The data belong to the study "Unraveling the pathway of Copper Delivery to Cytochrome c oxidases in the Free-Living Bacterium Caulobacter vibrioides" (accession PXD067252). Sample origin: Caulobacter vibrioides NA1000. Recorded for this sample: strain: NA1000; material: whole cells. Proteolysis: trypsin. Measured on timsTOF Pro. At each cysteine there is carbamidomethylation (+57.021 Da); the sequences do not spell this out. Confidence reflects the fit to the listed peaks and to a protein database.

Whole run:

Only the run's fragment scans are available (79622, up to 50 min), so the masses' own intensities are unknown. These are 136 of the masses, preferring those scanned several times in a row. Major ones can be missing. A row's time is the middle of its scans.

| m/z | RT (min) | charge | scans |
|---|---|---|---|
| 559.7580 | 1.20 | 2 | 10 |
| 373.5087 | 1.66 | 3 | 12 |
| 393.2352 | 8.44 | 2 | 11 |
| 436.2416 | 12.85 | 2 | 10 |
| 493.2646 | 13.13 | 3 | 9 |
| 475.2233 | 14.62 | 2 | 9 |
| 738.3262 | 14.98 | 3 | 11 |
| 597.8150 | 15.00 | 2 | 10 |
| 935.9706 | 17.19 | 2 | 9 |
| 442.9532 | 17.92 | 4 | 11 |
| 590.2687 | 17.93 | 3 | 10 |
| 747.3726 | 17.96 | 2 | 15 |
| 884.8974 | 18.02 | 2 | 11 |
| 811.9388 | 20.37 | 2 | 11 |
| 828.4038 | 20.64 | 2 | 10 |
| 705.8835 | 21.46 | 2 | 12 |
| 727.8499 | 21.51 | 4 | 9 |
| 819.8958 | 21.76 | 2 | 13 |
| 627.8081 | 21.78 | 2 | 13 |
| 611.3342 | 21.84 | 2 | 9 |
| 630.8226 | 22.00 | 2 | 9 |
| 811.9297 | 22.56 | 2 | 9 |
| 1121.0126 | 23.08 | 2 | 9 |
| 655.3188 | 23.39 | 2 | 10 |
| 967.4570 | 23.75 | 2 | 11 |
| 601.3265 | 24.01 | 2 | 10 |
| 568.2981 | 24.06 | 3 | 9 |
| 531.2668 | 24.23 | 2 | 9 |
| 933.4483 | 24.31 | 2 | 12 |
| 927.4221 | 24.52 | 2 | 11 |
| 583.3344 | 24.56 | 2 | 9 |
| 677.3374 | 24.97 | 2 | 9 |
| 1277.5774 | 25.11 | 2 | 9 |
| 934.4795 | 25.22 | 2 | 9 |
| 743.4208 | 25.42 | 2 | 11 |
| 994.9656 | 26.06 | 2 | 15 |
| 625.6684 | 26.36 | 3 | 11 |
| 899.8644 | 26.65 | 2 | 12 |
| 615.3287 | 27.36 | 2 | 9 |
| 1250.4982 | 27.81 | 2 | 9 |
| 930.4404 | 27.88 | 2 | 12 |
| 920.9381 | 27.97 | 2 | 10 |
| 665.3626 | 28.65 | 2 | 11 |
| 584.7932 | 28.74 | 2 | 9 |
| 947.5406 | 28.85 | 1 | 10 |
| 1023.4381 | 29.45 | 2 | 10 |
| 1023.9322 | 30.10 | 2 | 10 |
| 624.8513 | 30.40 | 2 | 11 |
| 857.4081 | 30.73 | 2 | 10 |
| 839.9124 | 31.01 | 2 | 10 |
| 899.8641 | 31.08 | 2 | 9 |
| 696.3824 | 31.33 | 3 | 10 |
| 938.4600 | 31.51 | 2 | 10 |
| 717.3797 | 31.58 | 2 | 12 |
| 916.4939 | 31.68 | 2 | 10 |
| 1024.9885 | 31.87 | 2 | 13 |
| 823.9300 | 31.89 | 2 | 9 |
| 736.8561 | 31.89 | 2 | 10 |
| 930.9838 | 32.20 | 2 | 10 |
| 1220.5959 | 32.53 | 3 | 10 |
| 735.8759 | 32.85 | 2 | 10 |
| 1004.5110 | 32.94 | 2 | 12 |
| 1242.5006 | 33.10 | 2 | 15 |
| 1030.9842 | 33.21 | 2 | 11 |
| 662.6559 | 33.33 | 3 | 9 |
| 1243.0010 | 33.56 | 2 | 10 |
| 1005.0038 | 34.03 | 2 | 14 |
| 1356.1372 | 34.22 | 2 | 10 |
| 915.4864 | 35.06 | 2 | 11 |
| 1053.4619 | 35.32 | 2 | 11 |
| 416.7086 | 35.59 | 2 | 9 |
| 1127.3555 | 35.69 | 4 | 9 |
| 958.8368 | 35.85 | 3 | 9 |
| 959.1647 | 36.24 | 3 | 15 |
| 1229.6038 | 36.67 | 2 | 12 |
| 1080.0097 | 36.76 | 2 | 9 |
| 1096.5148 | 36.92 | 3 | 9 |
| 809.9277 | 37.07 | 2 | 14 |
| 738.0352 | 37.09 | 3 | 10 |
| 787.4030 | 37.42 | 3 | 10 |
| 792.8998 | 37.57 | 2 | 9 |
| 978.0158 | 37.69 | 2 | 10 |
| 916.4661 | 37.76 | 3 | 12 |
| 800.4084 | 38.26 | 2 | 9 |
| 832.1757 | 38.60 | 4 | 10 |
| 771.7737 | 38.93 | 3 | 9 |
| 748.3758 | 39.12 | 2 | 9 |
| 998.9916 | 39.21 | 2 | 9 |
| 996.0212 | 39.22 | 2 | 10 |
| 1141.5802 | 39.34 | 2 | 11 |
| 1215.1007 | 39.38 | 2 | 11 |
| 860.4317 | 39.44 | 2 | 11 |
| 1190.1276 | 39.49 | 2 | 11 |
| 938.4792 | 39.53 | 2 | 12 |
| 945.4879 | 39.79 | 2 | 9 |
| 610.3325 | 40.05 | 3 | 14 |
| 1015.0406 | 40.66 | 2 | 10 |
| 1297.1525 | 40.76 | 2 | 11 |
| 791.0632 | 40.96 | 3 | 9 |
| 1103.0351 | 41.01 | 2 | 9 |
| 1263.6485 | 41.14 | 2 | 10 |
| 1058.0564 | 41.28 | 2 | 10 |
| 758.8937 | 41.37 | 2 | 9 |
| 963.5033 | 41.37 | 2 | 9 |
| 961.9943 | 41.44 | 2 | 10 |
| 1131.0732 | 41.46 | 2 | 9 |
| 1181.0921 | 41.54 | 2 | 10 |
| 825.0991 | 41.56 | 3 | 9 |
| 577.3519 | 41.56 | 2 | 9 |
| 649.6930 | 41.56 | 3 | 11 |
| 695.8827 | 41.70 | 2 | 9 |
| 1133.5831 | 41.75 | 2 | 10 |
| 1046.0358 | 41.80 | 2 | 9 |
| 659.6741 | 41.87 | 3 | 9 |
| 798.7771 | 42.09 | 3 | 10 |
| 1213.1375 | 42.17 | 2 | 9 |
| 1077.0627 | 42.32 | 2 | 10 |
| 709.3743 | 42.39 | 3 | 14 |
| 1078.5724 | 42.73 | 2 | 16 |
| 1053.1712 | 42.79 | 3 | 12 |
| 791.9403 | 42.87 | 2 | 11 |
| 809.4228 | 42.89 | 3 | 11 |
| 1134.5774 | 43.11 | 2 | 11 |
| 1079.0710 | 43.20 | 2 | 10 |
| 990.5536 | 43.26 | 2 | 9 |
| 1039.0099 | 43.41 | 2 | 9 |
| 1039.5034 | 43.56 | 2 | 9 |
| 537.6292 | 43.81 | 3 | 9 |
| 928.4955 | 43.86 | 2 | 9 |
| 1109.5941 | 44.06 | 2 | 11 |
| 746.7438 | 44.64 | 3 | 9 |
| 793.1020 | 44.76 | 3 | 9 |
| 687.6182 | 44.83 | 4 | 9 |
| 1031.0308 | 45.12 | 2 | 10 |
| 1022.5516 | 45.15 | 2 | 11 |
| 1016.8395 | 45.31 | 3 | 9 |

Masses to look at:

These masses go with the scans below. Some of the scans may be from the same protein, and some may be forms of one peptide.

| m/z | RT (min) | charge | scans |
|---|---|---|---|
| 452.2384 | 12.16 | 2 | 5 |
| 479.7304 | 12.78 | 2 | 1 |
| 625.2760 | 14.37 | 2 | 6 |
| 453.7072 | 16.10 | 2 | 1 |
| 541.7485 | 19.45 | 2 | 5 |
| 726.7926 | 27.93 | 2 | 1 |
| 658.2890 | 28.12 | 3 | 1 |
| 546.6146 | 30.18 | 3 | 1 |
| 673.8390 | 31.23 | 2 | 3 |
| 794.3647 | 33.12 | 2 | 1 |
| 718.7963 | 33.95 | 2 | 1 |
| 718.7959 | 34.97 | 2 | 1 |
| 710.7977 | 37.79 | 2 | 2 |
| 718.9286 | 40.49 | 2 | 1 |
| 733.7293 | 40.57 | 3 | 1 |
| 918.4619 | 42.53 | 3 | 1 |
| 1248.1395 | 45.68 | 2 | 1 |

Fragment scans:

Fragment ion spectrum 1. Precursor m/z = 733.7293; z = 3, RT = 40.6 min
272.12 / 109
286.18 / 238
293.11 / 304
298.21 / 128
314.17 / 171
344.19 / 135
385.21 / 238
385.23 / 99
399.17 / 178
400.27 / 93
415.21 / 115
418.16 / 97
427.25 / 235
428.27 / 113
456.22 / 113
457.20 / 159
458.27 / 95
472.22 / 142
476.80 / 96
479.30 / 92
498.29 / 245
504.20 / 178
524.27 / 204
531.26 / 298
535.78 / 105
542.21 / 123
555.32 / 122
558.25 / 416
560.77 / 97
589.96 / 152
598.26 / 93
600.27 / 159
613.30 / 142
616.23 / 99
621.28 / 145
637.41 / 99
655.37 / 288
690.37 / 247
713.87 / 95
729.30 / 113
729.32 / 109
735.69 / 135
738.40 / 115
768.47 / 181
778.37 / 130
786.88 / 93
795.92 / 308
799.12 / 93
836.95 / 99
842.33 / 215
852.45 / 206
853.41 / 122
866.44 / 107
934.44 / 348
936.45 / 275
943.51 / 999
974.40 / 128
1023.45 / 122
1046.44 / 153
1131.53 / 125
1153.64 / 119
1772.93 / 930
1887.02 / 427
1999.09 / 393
Peak assignments: 690.37 [y6], 934.44 [y8], 524.27 [y9^2], 1772.93 [y16], 943.51 [y17^2], 1999.09 [y18], 314.17 [b3], 427.25 [b4], 498.29 [b5], 286.18 [a3], 298.21 [int(ILA)]
Rank 1: AEILALNKIDALDEETLAEK, probability 90%
Source protein: GTPase Obg/CgtA (cgtA, B8GYI7)

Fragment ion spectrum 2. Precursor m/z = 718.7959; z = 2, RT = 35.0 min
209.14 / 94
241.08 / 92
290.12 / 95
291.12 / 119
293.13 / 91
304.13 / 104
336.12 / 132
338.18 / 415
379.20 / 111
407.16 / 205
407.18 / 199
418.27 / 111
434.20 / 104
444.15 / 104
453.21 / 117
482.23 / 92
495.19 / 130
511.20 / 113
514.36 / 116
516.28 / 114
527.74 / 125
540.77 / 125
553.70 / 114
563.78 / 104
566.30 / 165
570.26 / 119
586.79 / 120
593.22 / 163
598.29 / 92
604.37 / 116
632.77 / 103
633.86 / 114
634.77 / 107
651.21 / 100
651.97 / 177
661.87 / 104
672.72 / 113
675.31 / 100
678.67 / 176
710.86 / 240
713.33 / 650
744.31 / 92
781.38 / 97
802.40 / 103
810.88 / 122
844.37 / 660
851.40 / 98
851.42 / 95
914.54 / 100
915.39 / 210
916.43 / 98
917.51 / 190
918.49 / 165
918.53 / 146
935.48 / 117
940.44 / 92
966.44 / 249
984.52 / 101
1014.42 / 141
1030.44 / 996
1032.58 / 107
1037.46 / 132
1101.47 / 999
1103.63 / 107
Peak assignments: 338.18 [y2], 453.21 [y3], 566.30 [y4], 713.33 [y5], 844.37 [y6], 915.39 [y7], 1030.44 [y8], 1101.47 [y9], 632.77 [y10^2], 336.12 [b3], 407.16 [b4], 593.22 [b6], 966.44 [y8-CH4SO]
Rank 1: DGYADAMM(ox)LDYR, probability 98%
Source protein: Branched-chain-amino-acid aminotransferase (ilvE, A0A0H3CB77)

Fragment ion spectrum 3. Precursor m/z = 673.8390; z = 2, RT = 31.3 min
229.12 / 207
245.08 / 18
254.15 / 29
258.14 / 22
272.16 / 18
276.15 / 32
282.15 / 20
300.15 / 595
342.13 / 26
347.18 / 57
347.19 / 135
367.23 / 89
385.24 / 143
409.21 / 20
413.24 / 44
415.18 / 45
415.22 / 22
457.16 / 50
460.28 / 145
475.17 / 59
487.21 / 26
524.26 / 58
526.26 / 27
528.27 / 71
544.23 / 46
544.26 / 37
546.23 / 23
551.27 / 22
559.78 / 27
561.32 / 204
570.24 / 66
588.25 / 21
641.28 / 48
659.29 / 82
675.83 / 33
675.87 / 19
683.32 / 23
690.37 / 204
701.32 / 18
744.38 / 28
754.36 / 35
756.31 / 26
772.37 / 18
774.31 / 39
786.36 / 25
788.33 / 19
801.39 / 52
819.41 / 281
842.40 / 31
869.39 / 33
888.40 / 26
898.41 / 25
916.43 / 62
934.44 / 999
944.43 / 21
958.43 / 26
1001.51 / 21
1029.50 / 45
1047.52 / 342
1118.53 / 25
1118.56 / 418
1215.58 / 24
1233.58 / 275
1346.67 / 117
Against scan 1, the neutral mass is about 852.50 Da lighter. Recurring here: that scan's y6, y8 and y9^2.
Peak assignments: 276.15 [y2], 347.19 [y3], 460.28 [y4], 561.32 [y5], 690.37 [y6], 819.41 [y7], 934.44 [y8], 1047.52 [y9], 524.26 [y9^2], 1118.56 [y10], 559.78 [y10^2], 1233.58 [y11], 229.12 [b2], 300.15 [b3], 413.24 [b4], 528.27 [b5], 786.36 [b7], 258.14 [y2-H2O], 801.39 [y7-H2O], 916.43 [y8-H2O], 1029.50 [y9-H2O], 551.27 [y10-NH3^2], 1215.58 [y11-H2O], 282.15 [b3-H2O], 869.39 [b8-H2O], 272.16 [a3], 385.24 [a4], 1346.67 [precursor], 245.08 [int(DE)], 415.18 [int(DALD)], 415.22 [int(ETLA)], 475.17 [int(DEET)], 487.21 [int(LDEE)]
Rank 1: IDALDEETLAEK, probability 99%
Source protein: GTPase Obg/CgtA (cgtA, B8GYI7)

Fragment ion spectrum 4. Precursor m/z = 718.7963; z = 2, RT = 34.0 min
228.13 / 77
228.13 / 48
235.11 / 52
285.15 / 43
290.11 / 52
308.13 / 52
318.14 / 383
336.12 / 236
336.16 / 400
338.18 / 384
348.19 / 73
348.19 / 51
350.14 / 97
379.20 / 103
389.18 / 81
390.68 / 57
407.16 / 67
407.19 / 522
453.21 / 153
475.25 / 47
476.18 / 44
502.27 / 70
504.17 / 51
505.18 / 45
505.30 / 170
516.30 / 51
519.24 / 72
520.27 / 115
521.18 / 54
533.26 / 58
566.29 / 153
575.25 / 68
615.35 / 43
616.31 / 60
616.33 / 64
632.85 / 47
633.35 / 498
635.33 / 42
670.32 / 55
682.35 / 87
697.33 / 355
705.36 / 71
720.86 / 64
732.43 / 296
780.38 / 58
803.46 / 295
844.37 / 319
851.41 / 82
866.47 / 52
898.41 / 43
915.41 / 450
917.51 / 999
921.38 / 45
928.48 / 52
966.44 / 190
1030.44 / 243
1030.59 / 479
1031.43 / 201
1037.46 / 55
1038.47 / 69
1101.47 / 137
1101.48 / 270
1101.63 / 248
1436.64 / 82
The same precursor as scan 2. A modification may sit on another residue here, which would move the fragments between the two sites. Recurring here: that scan's b4, y2, y3, y4, y6, y7, y8 and y9.
Peak assignments: 338.18 [y2], 453.21 [y3], 566.29 [y4], 697.33 [y5], 844.37 [y6], 915.41 [y7], 1030.44 [y8], 1101.47 [y9], 336.12 [b3], 407.16 [b4], 851.41 [y7-CH4SO], 966.44 [y8-CH4SO], 504.17 [b5-H2O], 308.13 [a3]
Rank 1: DGYADAM(ox)MLDYR, probability 98%
Source protein: Branched-chain-amino-acid aminotransferase (ilvE, A0A0H3CB77)
Likely also present: ATYAINAVQSSLAK, 2+, precursor 718.89. Ions: 336.16 [b3], 407.19 [b4], 505.30 [y5], 520.27 [b5], 633.35 [y6], 705.36 [b7], 803.46 [y8], 917.51 [y9], 1030.59 [y10], 1101.63 [y11]

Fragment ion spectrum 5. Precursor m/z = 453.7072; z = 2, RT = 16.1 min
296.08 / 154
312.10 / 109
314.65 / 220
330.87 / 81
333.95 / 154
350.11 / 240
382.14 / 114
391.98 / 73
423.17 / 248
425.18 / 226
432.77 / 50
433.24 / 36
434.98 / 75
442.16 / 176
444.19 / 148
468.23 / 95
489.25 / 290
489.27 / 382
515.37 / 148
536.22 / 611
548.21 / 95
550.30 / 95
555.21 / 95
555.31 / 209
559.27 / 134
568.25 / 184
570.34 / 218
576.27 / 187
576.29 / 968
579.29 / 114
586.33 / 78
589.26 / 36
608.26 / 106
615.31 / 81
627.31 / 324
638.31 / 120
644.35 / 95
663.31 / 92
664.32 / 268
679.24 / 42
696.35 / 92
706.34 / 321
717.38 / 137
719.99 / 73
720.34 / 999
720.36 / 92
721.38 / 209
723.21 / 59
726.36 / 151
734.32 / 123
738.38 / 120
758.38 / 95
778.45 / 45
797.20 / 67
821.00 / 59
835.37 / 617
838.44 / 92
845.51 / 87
Peak assignments: 489.25 [y4], 576.29 [y5], 720.34 [y7], 835.37 [y8]
Rank 1: ADGSSGWAR, probability 99%
Source protein: Cell division protein DipI (dipI, A0A0H3CDB6)

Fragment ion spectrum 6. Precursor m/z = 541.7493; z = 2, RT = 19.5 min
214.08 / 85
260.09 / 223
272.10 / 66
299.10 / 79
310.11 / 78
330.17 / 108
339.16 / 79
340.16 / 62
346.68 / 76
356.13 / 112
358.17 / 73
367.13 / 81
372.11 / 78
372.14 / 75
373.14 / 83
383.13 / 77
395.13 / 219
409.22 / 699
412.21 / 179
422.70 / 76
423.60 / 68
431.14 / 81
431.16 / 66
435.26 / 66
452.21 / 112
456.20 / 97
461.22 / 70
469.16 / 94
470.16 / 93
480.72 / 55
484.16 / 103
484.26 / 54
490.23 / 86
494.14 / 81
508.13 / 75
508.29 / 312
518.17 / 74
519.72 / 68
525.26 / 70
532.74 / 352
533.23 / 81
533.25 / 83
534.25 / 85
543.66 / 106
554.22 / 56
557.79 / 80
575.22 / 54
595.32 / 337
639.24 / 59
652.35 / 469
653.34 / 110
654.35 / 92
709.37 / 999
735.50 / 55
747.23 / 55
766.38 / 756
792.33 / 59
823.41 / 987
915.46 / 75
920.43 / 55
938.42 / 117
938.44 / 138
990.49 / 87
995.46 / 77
Peak assignments: 409.22 [y3], 508.29 [y4], 595.32 [y5], 652.35 [y6], 709.37 [y7], 766.38 [y8], 823.41 [y9], 412.21 [y9^2], 938.44 [y10], 995.46 [y11], 260.09 [b3], 431.16 [b6], 575.22 [b8], 346.68 [y7-NH3^2], 920.43 [y10-H2O], 299.10 [b4-H2O], 356.13 [b5-H2O], 470.16 [b7-H2O], 532.74 [precursor-H2O^2], 533.23 [precursor-NH3^2]
Rank 1: SGN(deam)GGGGSVSFR, probability 99%
Source protein: GTPase Obg/CgtA (cgtA, B8GYI7)

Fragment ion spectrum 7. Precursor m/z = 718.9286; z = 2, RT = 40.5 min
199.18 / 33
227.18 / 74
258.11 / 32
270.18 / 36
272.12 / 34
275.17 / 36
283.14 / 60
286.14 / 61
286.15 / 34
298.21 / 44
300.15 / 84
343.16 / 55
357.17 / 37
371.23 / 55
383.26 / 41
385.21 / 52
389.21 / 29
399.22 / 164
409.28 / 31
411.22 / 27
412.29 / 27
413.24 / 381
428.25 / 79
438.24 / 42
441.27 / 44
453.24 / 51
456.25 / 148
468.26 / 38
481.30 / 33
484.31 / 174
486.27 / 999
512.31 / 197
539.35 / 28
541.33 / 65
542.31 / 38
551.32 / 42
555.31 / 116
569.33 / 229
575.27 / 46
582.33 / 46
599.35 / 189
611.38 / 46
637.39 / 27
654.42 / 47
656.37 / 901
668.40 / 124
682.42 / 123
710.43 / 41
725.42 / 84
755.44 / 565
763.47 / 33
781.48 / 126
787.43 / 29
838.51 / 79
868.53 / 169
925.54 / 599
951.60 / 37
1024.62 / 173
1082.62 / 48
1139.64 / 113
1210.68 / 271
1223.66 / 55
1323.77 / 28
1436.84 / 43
Peak assignments: 275.17 [y3], 389.21 [y4], 486.27 [y5], 599.35 [y6], 656.37 [y7], 755.44 [y8], 868.53 [y9], 925.54 [y10], 1024.62 [y11], 1139.64 [y12], 1210.68 [y13], 1323.77 [y14], 227.18 [b2], 298.21 [b3], 413.24 [b4], 512.31 [b5], 569.33 [b6], 682.42 [b7], 781.48 [b8], 838.51 [b9], 951.60 [b10], 551.32 [b6-H2O], 763.47 [b8-H2O], 199.18 [a2], 484.31 [a5], 541.33 [a6], 1436.84 [precursor], 270.18 [int(VGL)], 272.12 [int(DVG)], 283.14 [int(PNA)], 286.14 [int(ADV)], 300.15 [int(IAD)], 343.16 [int(ADVG)], 383.26 [int(LVGL)], 385.21 [int(DVGL)], 399.22 [int(IADV)]
Rank 1: LIADVGLVGLPNAGK, probability 99%
Source protein: GTPase Obg/CgtA (cgtA, B8GYI7)

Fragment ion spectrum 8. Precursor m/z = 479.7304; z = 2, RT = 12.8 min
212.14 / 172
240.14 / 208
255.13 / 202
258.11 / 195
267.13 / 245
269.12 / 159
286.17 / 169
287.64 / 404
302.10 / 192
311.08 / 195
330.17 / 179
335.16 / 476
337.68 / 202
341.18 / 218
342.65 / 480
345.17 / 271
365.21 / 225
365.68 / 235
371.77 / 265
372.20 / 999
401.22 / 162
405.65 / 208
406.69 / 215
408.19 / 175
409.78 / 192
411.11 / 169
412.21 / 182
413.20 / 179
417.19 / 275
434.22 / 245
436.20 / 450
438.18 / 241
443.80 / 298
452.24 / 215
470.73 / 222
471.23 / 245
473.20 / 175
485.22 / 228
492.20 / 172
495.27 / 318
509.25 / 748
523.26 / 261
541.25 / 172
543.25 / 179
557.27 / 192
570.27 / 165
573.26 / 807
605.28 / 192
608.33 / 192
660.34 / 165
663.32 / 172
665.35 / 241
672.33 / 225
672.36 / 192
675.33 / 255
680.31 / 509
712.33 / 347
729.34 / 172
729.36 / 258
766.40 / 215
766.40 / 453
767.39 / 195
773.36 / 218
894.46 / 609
Peak assignments: 436.20 [y4], 573.26 [y5], 672.33 [y6], 729.34 [y7], 523.26 [b6], 372.20 [y4-CH4SO], 509.25 [y5-CH4SO], 608.33 [y6-CH4SO], 712.33 [y7-NH3], 406.69 [y8-H2O^2], 663.32 [b8-CH4SO], 495.27 [a6], 470.73 [precursor-H2O^2], 471.23 [precursor-H2O^2 isotope]
Rank 1: AGTGVHGM(ox)GR, probability 90%
Source protein: GTPase Obg/CgtA (cgtA, B8GYI7)

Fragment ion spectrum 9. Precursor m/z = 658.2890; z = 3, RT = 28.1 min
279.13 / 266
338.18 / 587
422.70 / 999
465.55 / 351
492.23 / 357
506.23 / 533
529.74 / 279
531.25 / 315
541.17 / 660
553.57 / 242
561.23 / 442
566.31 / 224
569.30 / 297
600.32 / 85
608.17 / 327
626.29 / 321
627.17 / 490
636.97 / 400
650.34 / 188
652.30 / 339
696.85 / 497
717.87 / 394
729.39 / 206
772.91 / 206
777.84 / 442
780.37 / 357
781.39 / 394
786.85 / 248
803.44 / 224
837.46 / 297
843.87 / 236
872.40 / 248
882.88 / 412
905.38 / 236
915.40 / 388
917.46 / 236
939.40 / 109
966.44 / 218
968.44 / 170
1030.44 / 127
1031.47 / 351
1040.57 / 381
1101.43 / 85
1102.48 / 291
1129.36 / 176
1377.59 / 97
Against scan 4, the neutral mass is about 536.27 Da heavier. Recurring here: that scan's y2, y7 and y8. Moved by the same mass: scan 4's b3 to 872.40 (b8 here).
Peak assignments: 338.18 [y2], 422.70 [y6^2], 915.40 [y7], 1030.44 [y8], 882.88 [y15^2], 652.30 [b6], 872.40 [b8], 780.37 [y6-CH4SO]
Rank 1: HAAEKDGYADAMM(ox)LDYR, probability 55%; alternatively HAAEKDGYADAM(ox)MLDYR, probability 35%
Same sequence; the site is what is uncertain.
Source protein: Branched-chain-amino-acid aminotransferase (ilvE, A0A0H3CB77)

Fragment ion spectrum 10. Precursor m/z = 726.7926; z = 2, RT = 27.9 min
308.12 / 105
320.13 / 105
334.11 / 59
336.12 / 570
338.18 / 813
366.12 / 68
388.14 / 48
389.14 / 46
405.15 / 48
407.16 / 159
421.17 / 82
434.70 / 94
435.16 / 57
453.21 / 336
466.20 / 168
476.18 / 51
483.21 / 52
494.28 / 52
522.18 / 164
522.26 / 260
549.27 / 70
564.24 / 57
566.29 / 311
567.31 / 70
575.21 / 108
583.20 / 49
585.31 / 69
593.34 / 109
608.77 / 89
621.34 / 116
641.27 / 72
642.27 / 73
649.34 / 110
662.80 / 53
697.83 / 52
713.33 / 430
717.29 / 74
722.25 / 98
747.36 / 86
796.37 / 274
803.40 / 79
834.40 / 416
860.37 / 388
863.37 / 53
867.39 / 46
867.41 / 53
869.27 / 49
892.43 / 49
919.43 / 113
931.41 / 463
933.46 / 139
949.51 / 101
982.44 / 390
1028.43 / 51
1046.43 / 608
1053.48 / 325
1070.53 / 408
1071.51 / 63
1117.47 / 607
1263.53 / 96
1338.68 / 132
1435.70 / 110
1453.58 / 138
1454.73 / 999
Relative to scan 4, the neutral mass is about 15.99 Da heavier. Recurring here: scan 4's b3, b4, y2, y3 and y4. Moved by the same mass: scan 4's y5 to 713.33, y6 to 860.37, y7 to 931.41, y8 to 1046.43, y9 to 1117.47.
Peak assignments: 338.18 [y2], 453.21 [y3], 566.29 [y4], 713.33 [y5], 860.37 [y6], 931.41 [y7], 466.20 [y7^2], 1046.43 [y8], 1117.47 [y9], 336.12 [b3], 407.16 [b4], 522.18 [b5], 549.27 [y4-NH3], 796.37 [y6-CH4SO], 1028.43 [y8-H2O], 575.21 [b6-H2O], 722.25 [b7-H2O], 869.27 [b8-H2O], 308.12 [a3], 405.15 [int(ADAM(ox))], 421.17 [int(YADA)]
Rank 1: DGYADAM(ox)M(ox)LDYR, probability 99%
Source protein: Branched-chain-amino-acid aminotransferase (ilvE, A0A0H3CB77)

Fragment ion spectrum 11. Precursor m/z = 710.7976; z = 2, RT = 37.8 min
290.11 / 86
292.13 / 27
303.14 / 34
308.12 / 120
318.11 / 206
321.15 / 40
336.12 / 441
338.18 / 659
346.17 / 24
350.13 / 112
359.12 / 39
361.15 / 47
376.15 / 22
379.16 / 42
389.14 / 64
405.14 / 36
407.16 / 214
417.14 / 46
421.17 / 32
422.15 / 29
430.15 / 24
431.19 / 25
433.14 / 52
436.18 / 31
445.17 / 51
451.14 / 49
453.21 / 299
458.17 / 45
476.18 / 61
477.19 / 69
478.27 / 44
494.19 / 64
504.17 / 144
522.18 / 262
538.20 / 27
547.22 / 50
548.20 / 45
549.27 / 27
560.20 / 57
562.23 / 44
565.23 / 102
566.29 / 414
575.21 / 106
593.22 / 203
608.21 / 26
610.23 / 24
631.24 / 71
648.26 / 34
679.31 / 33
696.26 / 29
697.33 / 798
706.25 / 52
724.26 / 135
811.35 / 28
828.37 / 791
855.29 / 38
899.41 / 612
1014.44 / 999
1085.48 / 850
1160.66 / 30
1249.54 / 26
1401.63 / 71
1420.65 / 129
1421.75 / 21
Relative to scan 2, the neutral mass is about 16.00 Da lighter. Recurring here: that scan's b3, b4, b6, y2, y3 and y4. Moved by the same mass: scan 2's y5 to 697.33, y6 to 828.37, y7 to 899.41, y8 to 1014.44, y9 to 1085.48.
Peak assignments: 338.18 [y2], 453.21 [y3], 566.29 [y4], 697.33 [y5], 828.37 [y6], 899.41 [y7], 1014.44 [y8], 1085.48 [y9], 336.12 [b3], 407.16 [b4], 522.18 [b5], 593.22 [b6], 724.26 [b7], 436.18 [y3-NH3], 549.27 [y4-NH3], 811.35 [y6-NH3], 318.11 [b3-H2O], 389.14 [b4-H2O], 504.17 [b5-H2O], 575.21 [b6-H2O], 706.25 [b7-H2O], 308.12 [a3], 379.16 [a4], 494.19 [a5], 565.23 [a6], 696.26 [a7], 292.13 [int(GYA)], 350.13 [int(YAD)], 421.17 [int(YADA)]
Rank 1: DGYADAMMLDYR, probability 99%
Source protein: Branched-chain-amino-acid aminotransferase (ilvE, A0A0H3CB77)

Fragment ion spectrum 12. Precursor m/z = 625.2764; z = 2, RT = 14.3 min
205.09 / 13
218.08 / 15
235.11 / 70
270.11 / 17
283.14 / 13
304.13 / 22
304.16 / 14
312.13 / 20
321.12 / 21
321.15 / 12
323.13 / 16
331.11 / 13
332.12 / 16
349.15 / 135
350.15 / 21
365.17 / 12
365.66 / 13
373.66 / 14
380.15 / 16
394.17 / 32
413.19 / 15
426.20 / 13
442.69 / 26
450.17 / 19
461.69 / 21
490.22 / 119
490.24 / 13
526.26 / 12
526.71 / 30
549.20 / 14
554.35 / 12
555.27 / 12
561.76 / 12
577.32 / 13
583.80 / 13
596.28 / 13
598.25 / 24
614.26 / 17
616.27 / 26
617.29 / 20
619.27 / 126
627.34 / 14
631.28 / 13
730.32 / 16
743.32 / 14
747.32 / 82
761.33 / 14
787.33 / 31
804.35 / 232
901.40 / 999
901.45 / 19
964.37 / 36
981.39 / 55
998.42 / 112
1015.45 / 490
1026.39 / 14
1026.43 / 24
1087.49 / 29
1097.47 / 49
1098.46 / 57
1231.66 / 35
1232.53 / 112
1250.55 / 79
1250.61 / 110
Peak assignments: 304.16 [y2], 490.22 [y4], 619.27 [y5], 747.32 [y6], 804.35 [y7], 901.40 [y8], 1015.45 [y9], 235.11 [b2], 349.15 [b3], 631.28 [b6], 365.17 [y6-H2O^2], 787.33 [y7-NH3], 442.69 [y8-NH3^2], 998.42 [y9-NH3], 332.12 [b3-NH3], 614.26 [b6-NH3], 616.27 [precursor-H2O^2], 283.14 [int(ANP)], 598.25 [int(PGQEGE)]
Rank 1: YANPGQEGEER, probability 99%
Source protein: GTPase Obg/CgtA (cgtA, B8GYI7)

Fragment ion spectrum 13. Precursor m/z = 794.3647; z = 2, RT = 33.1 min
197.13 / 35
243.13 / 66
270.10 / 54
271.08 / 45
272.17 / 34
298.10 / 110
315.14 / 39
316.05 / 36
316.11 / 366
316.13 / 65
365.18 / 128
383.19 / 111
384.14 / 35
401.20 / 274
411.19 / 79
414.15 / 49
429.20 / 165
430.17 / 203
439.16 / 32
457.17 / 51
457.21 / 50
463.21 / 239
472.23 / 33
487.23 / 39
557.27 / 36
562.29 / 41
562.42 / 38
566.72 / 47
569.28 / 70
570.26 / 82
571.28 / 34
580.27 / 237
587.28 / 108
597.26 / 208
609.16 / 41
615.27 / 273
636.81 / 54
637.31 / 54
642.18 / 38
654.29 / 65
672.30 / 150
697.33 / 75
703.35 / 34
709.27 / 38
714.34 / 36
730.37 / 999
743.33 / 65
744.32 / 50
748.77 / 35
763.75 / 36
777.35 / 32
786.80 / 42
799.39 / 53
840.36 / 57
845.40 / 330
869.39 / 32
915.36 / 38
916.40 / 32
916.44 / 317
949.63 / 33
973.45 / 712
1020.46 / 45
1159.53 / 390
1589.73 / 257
Peak assignments: 463.21 [y3], 730.37 [y6], 845.40 [y7], 916.44 [y8], 973.45 [y9], 487.23 [y9^2], 1159.53 [y10], 580.27 [y10^2], 636.81 [y11^2], 316.11 [b3], 429.20 [b4], 615.27 [b5], 672.30 [b6], 743.33 [b7], 298.10 [b3-H2O], 411.19 [b4-H2O], 597.26 [b5-H2O], 654.29 [b6-H2O], 840.36 [b8-H2O], 401.20 [a4], 383.19 [int(DPAV)], 430.17 [int(WGAD)], 637.31 [y11^2 isotope]
Rank 1: EGEIWGADPAVQCR, probability 99%
Source protein: Cell division protein DipI (dipI, A0A0H3CDB6)

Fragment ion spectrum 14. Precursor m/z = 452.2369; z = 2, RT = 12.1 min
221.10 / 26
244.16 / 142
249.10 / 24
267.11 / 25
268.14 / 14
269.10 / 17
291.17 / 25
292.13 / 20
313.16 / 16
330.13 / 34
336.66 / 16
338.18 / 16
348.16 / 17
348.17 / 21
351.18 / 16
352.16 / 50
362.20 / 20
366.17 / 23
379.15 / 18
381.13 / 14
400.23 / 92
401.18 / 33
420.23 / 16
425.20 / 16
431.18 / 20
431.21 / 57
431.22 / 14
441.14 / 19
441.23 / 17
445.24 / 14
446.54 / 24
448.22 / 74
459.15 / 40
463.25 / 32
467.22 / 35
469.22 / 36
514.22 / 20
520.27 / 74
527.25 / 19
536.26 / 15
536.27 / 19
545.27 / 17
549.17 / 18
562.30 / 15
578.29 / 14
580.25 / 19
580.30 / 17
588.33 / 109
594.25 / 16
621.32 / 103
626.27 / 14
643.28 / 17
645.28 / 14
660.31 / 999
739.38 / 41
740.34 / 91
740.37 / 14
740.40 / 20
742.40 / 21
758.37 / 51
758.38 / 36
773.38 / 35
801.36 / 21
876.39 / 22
Peak assignments: 244.16 [y2], 740.40 [y6], 292.13 [b2], 448.22 [b3], 545.27 [b4], 660.31 [b5], 431.21 [b3-NH3], 643.28 [b5-NH3], 740.34 [b6-NH3], 420.23 [a3]
Rank 1: YQRPDPK, probability 95%
Source protein: Branched-chain-amino-acid aminotransferase (ilvE, A0A0H3CB77)
Likely also present: EHVTMHTGTASGK, 3+, precursor 452.55. Ions: 267.11 [b2], 291.17 [y3], 362.20 [y4], 366.17 [b3], 463.25 [y5], 467.22 [b4], 520.27 [y6], 758.37 [y8]

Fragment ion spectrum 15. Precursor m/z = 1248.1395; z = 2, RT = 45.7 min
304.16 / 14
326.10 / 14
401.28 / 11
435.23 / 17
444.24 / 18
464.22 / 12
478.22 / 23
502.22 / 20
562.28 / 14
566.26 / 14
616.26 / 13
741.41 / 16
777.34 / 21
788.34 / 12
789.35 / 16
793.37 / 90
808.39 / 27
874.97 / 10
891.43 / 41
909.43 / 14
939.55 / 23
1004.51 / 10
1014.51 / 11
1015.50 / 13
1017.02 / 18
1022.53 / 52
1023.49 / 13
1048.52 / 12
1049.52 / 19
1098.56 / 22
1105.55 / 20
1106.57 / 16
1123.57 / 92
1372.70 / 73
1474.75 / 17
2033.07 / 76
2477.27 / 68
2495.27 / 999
Peak assignments: 304.16 [y2], 478.22 [y4], 793.37 [y7], 1048.52 [y10], 1372.70 [y13], 2033.07 [y19], 1017.02 [y19^2], 1098.56 [y20^2], 808.39 [b7], 909.43 [b8], 1022.53 [b9], 1123.57 [b10], 891.43 [b8-H2O], 1004.51 [b9-H2O], 1105.55 [b10-H2O], 2495.27 [precursor]
Rank 1: IADYPFTTLTPNLGVVDLSSSER, probability 90%
Source protein: GTPase Obg/CgtA (cgtA, B8GYI7)

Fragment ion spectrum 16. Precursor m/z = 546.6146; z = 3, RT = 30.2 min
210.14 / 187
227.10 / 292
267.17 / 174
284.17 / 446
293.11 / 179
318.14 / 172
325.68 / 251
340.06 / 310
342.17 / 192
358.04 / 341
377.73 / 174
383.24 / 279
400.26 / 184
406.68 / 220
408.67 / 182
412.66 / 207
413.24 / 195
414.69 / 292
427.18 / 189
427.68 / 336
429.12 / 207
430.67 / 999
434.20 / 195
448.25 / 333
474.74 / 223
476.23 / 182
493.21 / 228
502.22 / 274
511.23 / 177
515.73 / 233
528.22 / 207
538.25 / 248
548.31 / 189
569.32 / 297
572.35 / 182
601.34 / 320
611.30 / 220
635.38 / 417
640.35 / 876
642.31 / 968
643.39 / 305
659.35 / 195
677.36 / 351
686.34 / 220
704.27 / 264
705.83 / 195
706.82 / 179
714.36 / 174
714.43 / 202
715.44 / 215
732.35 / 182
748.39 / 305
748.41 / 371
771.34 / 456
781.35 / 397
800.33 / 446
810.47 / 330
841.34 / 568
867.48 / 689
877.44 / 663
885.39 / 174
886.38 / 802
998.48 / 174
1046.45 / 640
Peak assignments: 284.17 [y2], 383.24 [y3], 569.32 [y4], 640.35 [y5], 810.47 [y7], 867.48 [y8], 642.31 [b5], 771.34 [b6], 414.69 [b7^2], 885.39 [b8], 998.48 [b9], 732.35 [y13-H2O^2], 528.22 [b4-NH3], 434.20 [b8-H2O^2]
Rank 1: RICDPEGGLAWVHK, probability 99%
Source protein: Cell division protein DipI (dipI, A0A0H3CDB6)

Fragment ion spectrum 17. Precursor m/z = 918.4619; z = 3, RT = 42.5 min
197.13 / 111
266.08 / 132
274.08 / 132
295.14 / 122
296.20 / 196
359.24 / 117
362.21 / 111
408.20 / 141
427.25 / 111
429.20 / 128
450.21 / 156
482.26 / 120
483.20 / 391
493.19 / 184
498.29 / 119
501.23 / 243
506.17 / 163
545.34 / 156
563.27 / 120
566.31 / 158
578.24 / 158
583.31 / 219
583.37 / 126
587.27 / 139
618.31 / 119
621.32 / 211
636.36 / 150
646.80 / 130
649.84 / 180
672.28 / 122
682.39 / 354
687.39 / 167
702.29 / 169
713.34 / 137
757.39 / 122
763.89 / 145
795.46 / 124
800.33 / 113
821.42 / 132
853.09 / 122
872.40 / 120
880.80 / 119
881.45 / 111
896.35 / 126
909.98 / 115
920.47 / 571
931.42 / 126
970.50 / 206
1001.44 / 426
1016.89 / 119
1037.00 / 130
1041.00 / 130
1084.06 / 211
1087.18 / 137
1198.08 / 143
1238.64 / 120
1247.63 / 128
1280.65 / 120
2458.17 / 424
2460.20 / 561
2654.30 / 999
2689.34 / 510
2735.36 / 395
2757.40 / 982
Peak assignments: 450.21 [y4], 587.27 [y5], 702.29 [y6], 408.20 [y7^2], 1001.44 [y9], 501.23 [y9^2], 2458.17 [y22], 853.09 [y23^3], 2654.30 [y24], 197.13 [b2], 296.20 [b3], 583.31 [b6], 682.39 [b7], 795.46 [b8], 763.89 [b14^2], 1084.06 [b20^2]
Rank 1: VPVGTEVLEEDKETLIADLDHAGM(ox)R, probability 99%
Source protein: GTPase Obg/CgtA (cgtA, B8GYI7)

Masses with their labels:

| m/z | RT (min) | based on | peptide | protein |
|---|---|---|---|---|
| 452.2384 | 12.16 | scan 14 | YQRPDPK | ilvE |
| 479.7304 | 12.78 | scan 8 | AGTGVHGM(ox)GR | cgtA |
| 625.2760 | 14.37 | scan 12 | YANPGQEGEER | cgtA |
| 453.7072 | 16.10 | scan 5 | ADGSSGWAR | dipI |
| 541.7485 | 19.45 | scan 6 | SGN(deam)GGGGSVSFR | cgtA |
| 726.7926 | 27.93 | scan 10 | DGYADAM(ox)M(ox)LDYR | ilvE |
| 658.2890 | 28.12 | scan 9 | HAAEKDGYADAMM(ox)LDYR (site uncertain) | ilvE |
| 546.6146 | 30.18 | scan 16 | RICDPEGGLAWVHK | dipI |
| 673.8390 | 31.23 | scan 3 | IDALDEETLAEK | cgtA |
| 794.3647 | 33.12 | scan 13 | EGEIWGADPAVQCR | dipI |
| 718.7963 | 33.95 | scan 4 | DGYADAM(ox)MLDYR | ilvE |
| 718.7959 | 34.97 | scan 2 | DGYADAMM(ox)LDYR | ilvE |
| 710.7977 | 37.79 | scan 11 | DGYADAMMLDYR | ilvE |
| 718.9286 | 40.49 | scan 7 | LIADVGLVGLPNAGK | cgtA |
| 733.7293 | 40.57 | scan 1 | AEILALNKIDALDEETLAEK | cgtA |
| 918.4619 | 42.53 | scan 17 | VPVGTEVLEEDKETLIADLDHAGM(ox)R | cgtA |
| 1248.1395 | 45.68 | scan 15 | IADYPFTTLTPNLGVVDLSSSER | cgtA |

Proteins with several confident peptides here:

- Scans 1, 3, 6, 7, 8, 12, 15 and 17: 8 peptides of GTPase Obg/CgtA (cgtA, B8GYI7). These scans cover residues 13-24, 67-76, 90-114, 140-150, 158-172, 186-208 and 274-293 of its 354 residues.
- Scans 2, 4, 9, 10, 11 and 14: 3 peptides of Branched-chain-amino-acid aminotransferase (ilvE, A0A0H3CB77). These scans cover residues 146-152 and 172-188 of its 296 residues.
- Scans 5, 13 and 16: 3 peptides of Cell division protein DipI (dipI, A0A0H3CDB6). These scans cover residues 91-104 and 157-179 of its 181 residues.